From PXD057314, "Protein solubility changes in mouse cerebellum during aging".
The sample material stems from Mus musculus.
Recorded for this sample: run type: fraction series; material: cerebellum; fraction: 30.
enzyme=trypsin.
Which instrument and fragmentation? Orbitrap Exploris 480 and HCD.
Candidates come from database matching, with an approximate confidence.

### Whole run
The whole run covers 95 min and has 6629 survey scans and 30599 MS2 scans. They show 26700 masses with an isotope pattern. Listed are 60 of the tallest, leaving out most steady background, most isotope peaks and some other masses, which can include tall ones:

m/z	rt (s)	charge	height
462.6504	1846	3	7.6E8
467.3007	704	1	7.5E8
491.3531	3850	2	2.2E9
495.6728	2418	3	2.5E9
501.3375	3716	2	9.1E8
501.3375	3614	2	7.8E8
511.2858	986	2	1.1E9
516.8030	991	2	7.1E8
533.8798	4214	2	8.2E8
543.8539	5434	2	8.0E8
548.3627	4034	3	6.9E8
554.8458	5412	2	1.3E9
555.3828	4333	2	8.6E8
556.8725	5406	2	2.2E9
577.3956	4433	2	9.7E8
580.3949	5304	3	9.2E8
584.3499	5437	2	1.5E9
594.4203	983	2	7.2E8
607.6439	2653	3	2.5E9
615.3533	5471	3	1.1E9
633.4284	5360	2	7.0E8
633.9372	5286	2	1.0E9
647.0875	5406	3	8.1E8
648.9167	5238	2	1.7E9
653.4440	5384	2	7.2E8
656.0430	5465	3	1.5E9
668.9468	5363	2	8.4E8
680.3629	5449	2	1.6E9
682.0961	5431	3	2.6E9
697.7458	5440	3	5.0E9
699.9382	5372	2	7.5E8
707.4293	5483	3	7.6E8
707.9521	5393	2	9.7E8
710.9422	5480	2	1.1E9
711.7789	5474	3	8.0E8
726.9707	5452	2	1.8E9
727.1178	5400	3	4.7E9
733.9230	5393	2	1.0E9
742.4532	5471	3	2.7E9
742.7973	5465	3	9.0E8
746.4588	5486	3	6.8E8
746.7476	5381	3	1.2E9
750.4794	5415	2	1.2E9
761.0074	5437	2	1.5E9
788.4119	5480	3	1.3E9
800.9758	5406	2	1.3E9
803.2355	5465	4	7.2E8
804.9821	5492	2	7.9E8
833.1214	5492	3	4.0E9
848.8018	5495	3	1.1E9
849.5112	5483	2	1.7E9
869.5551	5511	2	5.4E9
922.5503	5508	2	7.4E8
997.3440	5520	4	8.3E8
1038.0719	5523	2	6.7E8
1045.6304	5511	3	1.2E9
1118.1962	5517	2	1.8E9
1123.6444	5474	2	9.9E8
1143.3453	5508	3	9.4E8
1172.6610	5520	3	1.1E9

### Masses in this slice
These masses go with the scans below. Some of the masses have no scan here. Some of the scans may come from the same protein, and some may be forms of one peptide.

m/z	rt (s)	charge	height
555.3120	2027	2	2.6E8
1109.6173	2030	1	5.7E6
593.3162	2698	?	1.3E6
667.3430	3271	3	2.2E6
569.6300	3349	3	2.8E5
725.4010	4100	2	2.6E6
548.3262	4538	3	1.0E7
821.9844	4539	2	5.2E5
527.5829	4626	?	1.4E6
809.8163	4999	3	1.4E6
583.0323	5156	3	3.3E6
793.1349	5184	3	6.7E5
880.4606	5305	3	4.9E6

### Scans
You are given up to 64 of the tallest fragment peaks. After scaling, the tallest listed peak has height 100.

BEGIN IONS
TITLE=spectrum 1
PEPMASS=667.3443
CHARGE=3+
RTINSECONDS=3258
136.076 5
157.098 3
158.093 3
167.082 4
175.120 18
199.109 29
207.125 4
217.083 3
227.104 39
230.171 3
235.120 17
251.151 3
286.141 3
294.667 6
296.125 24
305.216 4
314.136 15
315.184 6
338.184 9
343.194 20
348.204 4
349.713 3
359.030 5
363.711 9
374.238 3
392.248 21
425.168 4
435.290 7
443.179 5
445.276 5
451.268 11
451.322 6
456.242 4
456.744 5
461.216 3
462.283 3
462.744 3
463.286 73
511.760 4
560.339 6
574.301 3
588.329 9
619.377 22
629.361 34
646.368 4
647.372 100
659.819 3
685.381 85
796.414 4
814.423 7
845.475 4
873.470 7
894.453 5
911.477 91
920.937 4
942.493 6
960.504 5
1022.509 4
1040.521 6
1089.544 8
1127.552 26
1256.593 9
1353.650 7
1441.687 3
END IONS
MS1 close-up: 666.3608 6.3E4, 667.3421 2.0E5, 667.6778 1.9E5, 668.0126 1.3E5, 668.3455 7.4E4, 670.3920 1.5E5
Leading candidate: [+304.2071]-SAPSPESEPEPHLYR
Confidence: 99%
Protein: Exophilin-5 (Exph5, Q0VAV2)
Explained peaks:
- 175.120: y1
- 338.184: y2
- 451.268: y3
- 588.329: y4
- 294.667: y4++
- 685.381: y5
- 343.194: y5++
- 814.423: y6
- 911.477: y7
- 456.242: y7++
- 1040.521: y8
- 1127.552: y9
- 1256.593: y10
- 1353.650: y11
- 392.248: b1
- 463.286: b2
- 560.339: b3
- 647.372: b4
- 873.470: b6
- 960.504: b7
- 1089.544: b8
- 158.093: y1-NH3
- 796.414: y6-H2O
- 894.453: y7-NH3
- 1022.509: y8-H2O
- 511.760: y8-H2O++
- 445.276: b2-H2O
- 629.361: b4-H2O
- 942.493: b7-H2O
- 435.290: a2
- 619.377: a4
- 845.475: a6
- 199.109: int. PE-CO
- 207.125: int. PH-CO
- 217.083: int. ES
- 227.104: int. PE
- 235.120: int. PH
- 251.151: int. HL
- 296.125: int. SPE-H2O
- 314.136: int. SPE
- 348.204: int. PHL
- 443.179: int. PESE
- 461.216: int. PEPH
- 574.301: int. PEPHL
- 136.076: imm. Y
- 305.216: intact tag
- 456.744: y7++ M+1

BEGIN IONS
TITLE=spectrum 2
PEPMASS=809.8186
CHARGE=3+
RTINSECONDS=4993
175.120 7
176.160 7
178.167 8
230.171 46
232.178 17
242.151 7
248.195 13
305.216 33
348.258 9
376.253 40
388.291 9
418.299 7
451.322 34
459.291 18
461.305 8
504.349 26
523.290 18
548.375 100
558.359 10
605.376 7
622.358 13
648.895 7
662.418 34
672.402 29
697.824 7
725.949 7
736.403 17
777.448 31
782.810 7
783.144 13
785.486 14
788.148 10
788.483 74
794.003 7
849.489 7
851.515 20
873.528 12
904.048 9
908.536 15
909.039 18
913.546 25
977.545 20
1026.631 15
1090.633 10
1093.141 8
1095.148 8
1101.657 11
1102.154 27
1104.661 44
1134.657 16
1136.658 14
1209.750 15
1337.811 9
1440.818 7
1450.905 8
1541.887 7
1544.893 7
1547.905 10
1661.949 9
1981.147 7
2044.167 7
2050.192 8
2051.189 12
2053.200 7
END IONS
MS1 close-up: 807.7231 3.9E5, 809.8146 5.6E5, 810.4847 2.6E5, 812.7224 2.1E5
Leading candidate: [+304.2071]-AM[+15.9949]VNLQIQK[+304.2071]DNPK[+304.2071]
Confidence: 99%
Protein: CDGSH iron-sulfur domain-containing protein 1 (Cisd1, Q91WS0)
Explained peaks:
- 451.322: y1
- 548.375: y2
- 662.418: y3
- 777.448: y4
- 1209.750: y5
- 605.376: y5++
- 1337.811: y6
- 1450.905: y7
- 725.949: y7++
- 376.253: b1
- 523.290: b2
- 622.358: b3
- 736.403: b4
- 849.489: b5
- 977.545: b6
- 1090.633: b7
- 459.291: b2-CH4SO
- 558.359: b3-CH4SO
- 672.402: b4-CH4SO
- 785.486: b5-CH4SO
- 913.546: b6-CH4SO
- 1026.631: b7-CH4SO
- 348.258: a1
- 788.483: prec-CH4SO+++
- 305.216: intact tag

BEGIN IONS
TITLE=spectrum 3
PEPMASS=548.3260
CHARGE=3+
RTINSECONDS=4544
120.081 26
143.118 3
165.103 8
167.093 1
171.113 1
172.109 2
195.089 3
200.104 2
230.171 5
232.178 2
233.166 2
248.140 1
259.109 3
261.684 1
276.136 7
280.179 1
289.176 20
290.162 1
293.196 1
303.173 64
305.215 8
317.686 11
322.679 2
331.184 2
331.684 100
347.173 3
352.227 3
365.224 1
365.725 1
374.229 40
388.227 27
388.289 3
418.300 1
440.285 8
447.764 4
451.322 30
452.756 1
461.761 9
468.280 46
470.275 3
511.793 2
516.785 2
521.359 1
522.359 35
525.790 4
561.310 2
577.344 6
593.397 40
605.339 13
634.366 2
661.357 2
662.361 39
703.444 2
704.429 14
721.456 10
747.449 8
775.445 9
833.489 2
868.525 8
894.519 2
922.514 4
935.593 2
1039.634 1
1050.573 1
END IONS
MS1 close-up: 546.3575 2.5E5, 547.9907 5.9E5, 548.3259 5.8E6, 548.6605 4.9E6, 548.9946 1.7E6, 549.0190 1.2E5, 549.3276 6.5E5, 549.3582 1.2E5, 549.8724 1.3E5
Leading candidate: [+304.2071]-YHGIFQAAK[+304.2071]
Confidence: 99%
Protein: Mitochondrial thiamine pyrophosphate carrier (Slc25a19, Q9DAM5)
Explained peaks:
- 451.322: y1
- 522.359: y2
- 261.684: y2++
- 593.397: y3
- 721.456: y4
- 868.525: y5
- 468.280: b1
- 605.339: b2
- 303.173: b2++
- 662.361: b3
- 331.684: b3++
- 775.445: b4
- 388.227: b4++
- 922.514: b5
- 461.761: b5++
- 1050.573: b6
- 525.790: b6++
- 561.310: b7++
- 703.444: y4-H2O
- 704.429: y4-NH3
- 322.679: b3-H2O++
- 452.756: b5-H2O++
- 516.785: b6-H2O++
- 440.285: a1
- 577.344: a2
- 634.366: a3
- 747.449: a4
- 894.519: a5
- 143.118: int. GI-CO
- 167.093: int. HG-CO
- 171.113: int. GI
- 172.109: int. QA-CO
- 195.089: int. HG
- 200.104: int. QA
- 248.140: int. FQ-CO
- 276.136: int. FQ
- 347.173: int. FQA
- 120.081: imm. F
- 305.215: intact tag

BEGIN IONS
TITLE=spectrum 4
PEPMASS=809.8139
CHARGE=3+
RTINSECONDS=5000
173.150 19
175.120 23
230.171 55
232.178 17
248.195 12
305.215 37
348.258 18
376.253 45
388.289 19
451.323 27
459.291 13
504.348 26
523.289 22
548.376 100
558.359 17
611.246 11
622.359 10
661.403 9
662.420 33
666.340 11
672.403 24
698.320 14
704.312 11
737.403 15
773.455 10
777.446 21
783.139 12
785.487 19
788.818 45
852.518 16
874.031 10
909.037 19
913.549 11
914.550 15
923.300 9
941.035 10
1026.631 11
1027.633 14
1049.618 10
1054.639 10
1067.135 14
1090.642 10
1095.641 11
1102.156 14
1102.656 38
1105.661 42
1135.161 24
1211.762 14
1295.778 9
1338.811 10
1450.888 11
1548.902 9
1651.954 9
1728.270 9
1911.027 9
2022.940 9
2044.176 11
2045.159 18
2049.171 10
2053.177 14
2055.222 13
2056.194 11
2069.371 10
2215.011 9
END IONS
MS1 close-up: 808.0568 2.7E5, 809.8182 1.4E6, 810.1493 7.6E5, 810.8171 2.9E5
The same precursor as scan 2 and at about the same time. Recurring here: that scan's b1, b2, b3, y1, y2, y3, y4 and y7.
Leading candidate: [+304.2071]-AM[+15.9949]VNLQIQK[+304.2071]DNPK[+304.2071]
Confidence: 99%
Protein: CDGSH iron-sulfur domain-containing protein 1 (Cisd1, Q91WS0)
Explained peaks:
- 451.323: y1
- 548.376: y2
- 662.420: y3
- 777.446: y4
- 1450.888: y7
- 376.253: b1
- 523.289: b2
- 622.359: b3
- 459.291: b2-CH4SO
- 558.359: b3-CH4SO
- 672.403: b4-CH4SO
- 785.487: b5-CH4SO
- 913.549: b6-CH4SO
- 1026.631: b7-CH4SO
- 348.258: a1
- 305.215: intact tag
- 1027.633: b7-CH4SO M+1

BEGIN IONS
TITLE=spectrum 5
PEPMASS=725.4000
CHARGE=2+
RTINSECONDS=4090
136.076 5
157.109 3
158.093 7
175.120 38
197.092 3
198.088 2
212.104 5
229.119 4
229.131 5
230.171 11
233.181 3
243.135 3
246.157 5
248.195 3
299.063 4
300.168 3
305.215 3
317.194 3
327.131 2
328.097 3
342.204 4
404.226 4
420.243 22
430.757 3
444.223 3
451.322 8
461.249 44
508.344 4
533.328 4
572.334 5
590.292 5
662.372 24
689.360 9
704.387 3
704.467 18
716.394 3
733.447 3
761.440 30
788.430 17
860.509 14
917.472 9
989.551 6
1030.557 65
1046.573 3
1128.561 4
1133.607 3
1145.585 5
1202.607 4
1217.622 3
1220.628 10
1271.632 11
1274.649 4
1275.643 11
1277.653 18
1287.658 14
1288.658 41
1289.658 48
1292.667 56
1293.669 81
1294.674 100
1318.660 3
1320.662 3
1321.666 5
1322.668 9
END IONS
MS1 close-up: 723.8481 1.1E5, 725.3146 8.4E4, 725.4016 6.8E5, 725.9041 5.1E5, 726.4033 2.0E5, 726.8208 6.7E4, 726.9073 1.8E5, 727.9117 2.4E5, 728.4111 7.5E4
Leading candidate: [+304.2071]-DLEVVEGSAAR
Confidence: 99%
Protein: Myosin light chain kinase, smooth muscle (Mylk, Q6PDN3)
Explained peaks:
- 175.120: y1
- 246.157: y2
- 317.194: y3
- 404.226: y4
- 461.249: y5
- 590.292: y6
- 689.360: y7
- 788.430: y8
- 917.472: y9
- 1030.557: y10
- 420.243: b1
- 533.328: b2
- 662.372: b3
- 761.440: b4
- 860.509: b5
- 989.551: b6
- 1046.573: b7
- 1133.607: b8
- 157.109: y1-H2O
- 158.093: y1-NH3
- 229.131: y2-NH3
- 300.168: y3-NH3
- 444.223: y5-NH3
- 733.447: a4
- 716.394: prec-H2O++
- 342.204: int. LEV
- 305.215: intact tag

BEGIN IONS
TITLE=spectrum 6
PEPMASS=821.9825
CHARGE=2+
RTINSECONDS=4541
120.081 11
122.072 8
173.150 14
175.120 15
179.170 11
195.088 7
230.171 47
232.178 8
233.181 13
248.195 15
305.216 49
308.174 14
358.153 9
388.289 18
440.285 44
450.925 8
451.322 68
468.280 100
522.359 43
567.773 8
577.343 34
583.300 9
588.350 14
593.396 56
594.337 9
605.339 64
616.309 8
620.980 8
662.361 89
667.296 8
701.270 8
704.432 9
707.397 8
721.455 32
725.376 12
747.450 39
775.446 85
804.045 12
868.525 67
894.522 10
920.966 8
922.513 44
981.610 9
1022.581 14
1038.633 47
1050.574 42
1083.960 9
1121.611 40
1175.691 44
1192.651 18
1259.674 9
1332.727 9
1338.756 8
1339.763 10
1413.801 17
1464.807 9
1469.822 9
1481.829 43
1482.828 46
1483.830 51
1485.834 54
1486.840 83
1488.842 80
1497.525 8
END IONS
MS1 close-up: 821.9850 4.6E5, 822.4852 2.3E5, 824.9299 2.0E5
The same neutral mass as scan 3, at another charge and at about the same time. Shared peaks include that scan's b4, b5, b6, y1, y2, y3, y4 and y5.
Leading candidate: [+304.2071]-YHGIFQAAK[+304.2071]
Confidence: 99%
Protein: Mitochondrial thiamine pyrophosphate carrier (Slc25a19, Q9DAM5)
Explained peaks:
- 451.322: y1
- 522.359: y2
- 593.396: y3
- 721.455: y4
- 868.525: y5
- 981.610: y6
- 1038.633: y7
- 1175.691: y8
- 588.350: y8++
- 468.280: b1
- 605.339: b2
- 662.361: b3
- 775.446: b4
- 922.513: b5
- 1050.574: b6
- 1121.611: b7
- 1192.651: b8
- 704.432: y4-NH3
- 440.285: a1
- 577.343: a2
- 747.450: a4
- 894.522: a5
- 1022.581: a6
- 195.088: int. HG
- 308.174: int. HGI
- 120.081: imm. F
- 305.216: intact tag

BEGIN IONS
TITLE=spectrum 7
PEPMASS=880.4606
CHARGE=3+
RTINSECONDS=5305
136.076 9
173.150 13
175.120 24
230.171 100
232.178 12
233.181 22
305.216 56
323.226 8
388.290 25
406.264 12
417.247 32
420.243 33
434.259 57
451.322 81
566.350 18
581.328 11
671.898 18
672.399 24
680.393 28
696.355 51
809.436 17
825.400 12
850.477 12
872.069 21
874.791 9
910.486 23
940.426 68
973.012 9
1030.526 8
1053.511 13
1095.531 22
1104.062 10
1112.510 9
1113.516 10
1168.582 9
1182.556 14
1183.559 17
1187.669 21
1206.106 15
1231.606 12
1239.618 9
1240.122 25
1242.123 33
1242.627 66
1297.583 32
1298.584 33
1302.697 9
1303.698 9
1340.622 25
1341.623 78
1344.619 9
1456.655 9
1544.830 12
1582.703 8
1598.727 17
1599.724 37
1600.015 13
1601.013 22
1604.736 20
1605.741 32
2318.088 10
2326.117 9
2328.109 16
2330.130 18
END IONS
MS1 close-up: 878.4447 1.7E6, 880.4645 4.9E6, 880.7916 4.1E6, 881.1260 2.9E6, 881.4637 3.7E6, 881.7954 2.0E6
Leading candidate: [+304.2071]-EFDEDLEDK[+304.2071]TENDK[+304.2071]
Confidence: 99%
Protein: Neuronal-specific septin-3 (Septin3, Q9Z1S5)
Explained peaks:
- 451.322: y1
- 566.350: y2
- 680.393: y3
- 809.436: y4
- 910.486: y5
- 671.898: y6++
- 850.477: y9++
- 434.259: b1
- 581.328: b2
- 696.355: b3
- 825.400: b4
- 940.426: b5
- 1053.511: b6
- 1182.556: b7
- 1297.583: b8
- 406.264: a1
- 874.791: prec-NH3+++
- 305.216: intact tag
- 672.399: y6++ M+1
- 1183.559: b7 M+1
- 1298.584: b8 M+1

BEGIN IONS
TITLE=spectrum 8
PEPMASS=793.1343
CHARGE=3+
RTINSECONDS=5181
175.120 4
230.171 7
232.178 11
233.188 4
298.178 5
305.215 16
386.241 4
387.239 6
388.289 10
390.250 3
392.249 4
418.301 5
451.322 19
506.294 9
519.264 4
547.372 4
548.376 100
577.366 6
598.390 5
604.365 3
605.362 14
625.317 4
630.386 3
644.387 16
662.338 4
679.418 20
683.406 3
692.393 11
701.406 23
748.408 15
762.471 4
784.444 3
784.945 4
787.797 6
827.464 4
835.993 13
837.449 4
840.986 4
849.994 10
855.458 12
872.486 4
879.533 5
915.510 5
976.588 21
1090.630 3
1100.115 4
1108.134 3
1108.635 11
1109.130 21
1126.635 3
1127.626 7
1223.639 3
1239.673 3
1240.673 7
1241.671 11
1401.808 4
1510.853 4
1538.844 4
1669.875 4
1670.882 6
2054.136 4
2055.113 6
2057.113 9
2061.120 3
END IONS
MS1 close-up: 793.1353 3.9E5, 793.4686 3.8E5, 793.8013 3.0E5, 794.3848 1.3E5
Leading candidate: [+304.2071]-SNVSYK[+304.2071]NPSLMPK[+304.2071]
Confidence: 99%
Protein: FACT complex subunit SPT16 (Supt16h, Q920B9)
Explained peaks:
- 451.322: y1
- 548.376: y2
- 679.418: y3
- 879.533: y5
- 976.588: y6
- 1090.630: y7
- 392.249: b1
- 506.294: b2
- 605.362: b3
- 692.393: b4
- 855.458: b5
- 644.387: b6++
- 1401.808: b7
- 701.406: b7++
- 849.994: b10++
- 915.510: b11++
- 837.449: b5-H2O
- 784.444: b9-H2O++
- 840.986: b10-H2O++
- 577.366: a3
- 827.464: a5
- 298.178: int. PSL
- 683.406: int. SYK[+304.2071]
- 305.215: intact tag
- 784.945: b9-H2O++ M+1

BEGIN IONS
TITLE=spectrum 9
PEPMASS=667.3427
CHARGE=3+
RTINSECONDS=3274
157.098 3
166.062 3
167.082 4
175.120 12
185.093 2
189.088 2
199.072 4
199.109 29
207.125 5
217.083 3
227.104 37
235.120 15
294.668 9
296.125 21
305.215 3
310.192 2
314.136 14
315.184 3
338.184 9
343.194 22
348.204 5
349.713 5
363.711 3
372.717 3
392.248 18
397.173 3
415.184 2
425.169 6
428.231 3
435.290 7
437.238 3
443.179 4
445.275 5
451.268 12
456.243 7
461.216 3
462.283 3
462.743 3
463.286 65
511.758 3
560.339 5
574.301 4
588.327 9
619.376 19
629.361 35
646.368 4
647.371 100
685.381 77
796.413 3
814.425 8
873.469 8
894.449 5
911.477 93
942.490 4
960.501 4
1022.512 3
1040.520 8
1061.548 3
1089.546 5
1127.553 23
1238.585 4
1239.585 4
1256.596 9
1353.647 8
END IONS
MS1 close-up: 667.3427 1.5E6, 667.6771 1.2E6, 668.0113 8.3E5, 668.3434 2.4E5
The same precursor as scan 1 and at about the same time. Shared peaks include that scan's y5++, y6, y7, y7++, y8, y9, y10 and y11.
Leading candidate: [+304.2071]-SAPSPESEPEPHLYR
Confidence: 99%
Protein: Exophilin-5 (Exph5, Q0VAV2)
Explained peaks:
- 175.120: y1
- 338.184: y2
- 451.268: y3
- 588.327: y4
- 294.668: y4++
- 685.381: y5
- 343.194: y5++
- 814.425: y6
- 911.477: y7
- 456.243: y7++
- 1040.520: y8
- 1127.553: y9
- 1256.596: y10
- 1353.647: y11
- 392.248: b1
- 463.286: b2
- 560.339: b3
- 647.371: b4
- 873.469: b6
- 960.501: b7
- 1089.546: b8
- 796.413: y6-H2O
- 894.449: y7-NH3
- 1022.512: y8-H2O
- 511.758: y8-H2O++
- 1238.585: y10-H2O
- 445.275: b2-H2O
- 629.361: b4-H2O
- 942.490: b7-H2O
- 435.290: a2
- 619.376: a4
- 1061.548: a8
- 157.098: int. PS-CO
- 167.082: int. PS-H2O
- 185.093: int. PS
- 189.088: int. ES-CO
- 199.072: int. ES-H2O
- 199.109: int. PE-CO
- 207.125: int. PH-CO
- 217.083: int. ES
- 227.104: int. PE
- 235.120: int. PH
- 296.125: int. SPE-H2O
- 314.136: int. SPE
- 348.204: int. PHL
- 443.179: int. PESE
- 461.216: int. PEPH
- 574.301: int. PEPHL
- 305.215: intact tag
- 1239.585: y10-H2O M+1

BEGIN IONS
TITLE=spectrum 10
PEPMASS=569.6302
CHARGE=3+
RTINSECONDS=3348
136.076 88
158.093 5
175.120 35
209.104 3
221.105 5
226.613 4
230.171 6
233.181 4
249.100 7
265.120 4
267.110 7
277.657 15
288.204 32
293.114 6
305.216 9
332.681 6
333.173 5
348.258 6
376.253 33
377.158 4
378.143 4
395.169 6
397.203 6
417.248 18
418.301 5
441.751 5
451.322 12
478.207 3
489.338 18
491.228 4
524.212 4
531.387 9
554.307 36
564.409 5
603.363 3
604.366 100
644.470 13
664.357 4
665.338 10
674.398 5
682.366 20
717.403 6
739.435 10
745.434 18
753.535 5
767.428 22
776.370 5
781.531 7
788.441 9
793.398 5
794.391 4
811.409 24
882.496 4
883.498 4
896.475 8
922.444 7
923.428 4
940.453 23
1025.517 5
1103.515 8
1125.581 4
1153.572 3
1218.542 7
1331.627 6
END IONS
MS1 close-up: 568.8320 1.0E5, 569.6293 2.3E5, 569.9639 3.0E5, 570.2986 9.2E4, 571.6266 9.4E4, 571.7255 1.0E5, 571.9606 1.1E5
Leading candidate: [+304.2071]-ALDYEEQHELR
Confidence: 99%
Protein: Protocadherin beta 19 (Pcdhb19, Q91Y01)
Explained peaks:
- 175.120: y1
- 288.204: y2
- 417.248: y3
- 554.307: y4
- 277.657: y4++
- 682.366: y5
- 811.409: y6
- 940.453: y7
- 1103.515: y8
- 1218.542: y9
- 1331.627: y10
- 376.253: b1
- 489.338: b2
- 604.366: b3
- 767.428: b4
- 896.475: b5
- 1025.517: b6
- 1153.572: b7
- 158.093: y1-NH3
- 664.357: y5-H2O
- 665.338: y5-NH3
- 332.681: y5-H2O++
- 333.173: y5-NH3++
- 793.398: y6-H2O
- 397.203: y6-H2O++
- 922.444: y7-H2O
- 923.428: y7-NH3
- 348.258: a1
- 739.435: a4
- 1125.581: a7
- 249.100: int. HE-H2O
- 265.120: int. YE-CO
- 267.110: int. HE
- 293.114: int. YE
- 377.158: int. EQH-H2O
- 395.169: int. EQH
- 524.212: int. EEQH
- 136.076: imm. Y
- 305.216: intact tag

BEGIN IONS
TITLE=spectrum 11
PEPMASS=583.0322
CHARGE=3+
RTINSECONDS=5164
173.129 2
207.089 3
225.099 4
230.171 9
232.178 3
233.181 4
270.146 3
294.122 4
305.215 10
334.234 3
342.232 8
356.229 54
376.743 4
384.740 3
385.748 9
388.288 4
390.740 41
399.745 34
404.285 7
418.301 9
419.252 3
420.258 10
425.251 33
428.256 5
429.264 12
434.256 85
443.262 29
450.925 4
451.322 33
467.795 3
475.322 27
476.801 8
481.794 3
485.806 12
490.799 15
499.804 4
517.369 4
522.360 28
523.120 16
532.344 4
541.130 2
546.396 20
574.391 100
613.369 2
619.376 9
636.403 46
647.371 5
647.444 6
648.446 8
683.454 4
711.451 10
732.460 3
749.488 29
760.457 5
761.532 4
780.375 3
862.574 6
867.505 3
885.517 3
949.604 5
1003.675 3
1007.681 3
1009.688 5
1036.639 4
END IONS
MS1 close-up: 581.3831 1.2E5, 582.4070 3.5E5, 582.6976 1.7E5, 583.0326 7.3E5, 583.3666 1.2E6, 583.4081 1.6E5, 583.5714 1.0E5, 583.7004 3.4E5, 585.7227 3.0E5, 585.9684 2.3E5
Leading candidate: [+304.2071]-LGVHSSILNAK[+304.2071]
Confidence: 99%
Protein: MORC family CW-type zinc finger protein 3 (Morc3, F7BJB9)
Explained peaks:
- 451.322: y1
- 522.360: y2
- 636.403: y3
- 749.488: y4
- 862.574: y5
- 949.604: y6
- 1036.639: y7
- 418.301: b1
- 475.322: b2
- 574.391: b3
- 711.451: b4
- 356.229: b4++
- 399.745: b5++
- 885.517: b6
- 443.262: b6++
- 499.804: b7++
- 613.369: b9++
- 619.376: y3-NH3
- 732.460: y4-NH3
- 390.740: b5-H2O++
- 867.505: b6-H2O
- 434.256: b6-H2O++
- 490.799: b7-H2O++
- 546.396: a3
- 683.454: a4
- 207.089: int. HS-H2O
- 225.099: int. HS
- 428.256: int. SILN
- 305.215: intact tag

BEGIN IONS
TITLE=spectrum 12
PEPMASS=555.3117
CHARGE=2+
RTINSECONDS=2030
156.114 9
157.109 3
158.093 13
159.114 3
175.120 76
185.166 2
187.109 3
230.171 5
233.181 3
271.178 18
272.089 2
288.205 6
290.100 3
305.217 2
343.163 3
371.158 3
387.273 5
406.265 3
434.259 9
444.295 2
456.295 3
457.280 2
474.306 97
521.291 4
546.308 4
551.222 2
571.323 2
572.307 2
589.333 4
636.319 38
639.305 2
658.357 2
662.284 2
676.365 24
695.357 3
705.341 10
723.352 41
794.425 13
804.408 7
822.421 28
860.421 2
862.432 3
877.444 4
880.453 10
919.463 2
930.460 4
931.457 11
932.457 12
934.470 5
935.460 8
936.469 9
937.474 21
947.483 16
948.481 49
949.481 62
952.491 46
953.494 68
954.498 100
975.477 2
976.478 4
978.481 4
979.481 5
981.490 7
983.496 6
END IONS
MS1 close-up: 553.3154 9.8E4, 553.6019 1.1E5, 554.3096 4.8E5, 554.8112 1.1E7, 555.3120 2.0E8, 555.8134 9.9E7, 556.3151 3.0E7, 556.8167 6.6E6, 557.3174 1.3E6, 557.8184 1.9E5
Leading candidate: [+304.2071]-ESDSVLR
Confidence: 99%
Protein: Aspartate aminotransferase, cytoplasmic (Got1, P05201)
Explained peaks:
- 175.120: y1
- 288.205: y2
- 387.273: y3
- 474.306: y4
- 589.333: y5
- 676.365: y6
- 434.259: b1
- 521.291: b2
- 636.319: b3
- 723.352: b4
- 822.421: b5
- 157.109: y1-H2O
- 158.093: y1-NH3
- 271.178: y2-NH3
- 456.295: y4-H2O
- 457.280: y4-NH3
- 571.323: y5-H2O
- 572.307: y5-NH3
- 658.357: y6-H2O
- 705.341: b4-H2O
- 804.408: b5-H2O
- 406.265: a1
- 695.357: a4
- 794.425: a5
- 546.308: prec-H2O++
- 159.114: int. SV-CO
- 187.109: int. SV
- 272.089: int. SDS-H2O
- 290.100: int. SDS
- 305.217: intact tag

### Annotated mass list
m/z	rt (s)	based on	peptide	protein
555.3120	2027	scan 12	[+304.2071]-ESDSVLR	Got1
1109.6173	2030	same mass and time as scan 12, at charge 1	[+304.2071]-ESDSVLR	Got1
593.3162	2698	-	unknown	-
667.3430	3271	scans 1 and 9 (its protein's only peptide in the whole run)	[+304.2071]-SAPSPESEPEPHLYR	Exph5 (rests on one peptide)
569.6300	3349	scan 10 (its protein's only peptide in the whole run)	[+304.2071]-ALDYEEQHELR	Pcdhb19 (rests on one peptide)
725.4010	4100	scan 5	[+304.2071]-DLEVVEGSAAR	Mylk
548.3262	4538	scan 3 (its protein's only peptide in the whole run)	[+304.2071]-YHGIFQAAK[+304.2071]	Slc25a19 (rests on one peptide)
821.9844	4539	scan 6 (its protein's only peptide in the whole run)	[+304.2071]-YHGIFQAAK[+304.2071]	Slc25a19 (rests on one peptide)
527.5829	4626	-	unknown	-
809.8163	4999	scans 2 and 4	[+304.2071]-AM[+15.9949]VNLQIQK[+304.2071]DNPK[+304.2071]	Cisd1
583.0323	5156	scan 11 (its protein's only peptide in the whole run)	[+304.2071]-LGVHSSILNAK[+304.2071]	Morc3 (rests on one peptide)
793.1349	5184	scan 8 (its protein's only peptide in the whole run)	[+304.2071]-SNVSYK[+304.2071]NPSLMPK[+304.2071]	Supt16h (rests on one peptide)
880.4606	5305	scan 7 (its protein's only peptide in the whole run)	[+304.2071]-EFDEDLEDK[+304.2071]TENDK[+304.2071]	Septin3 (rests on one peptide)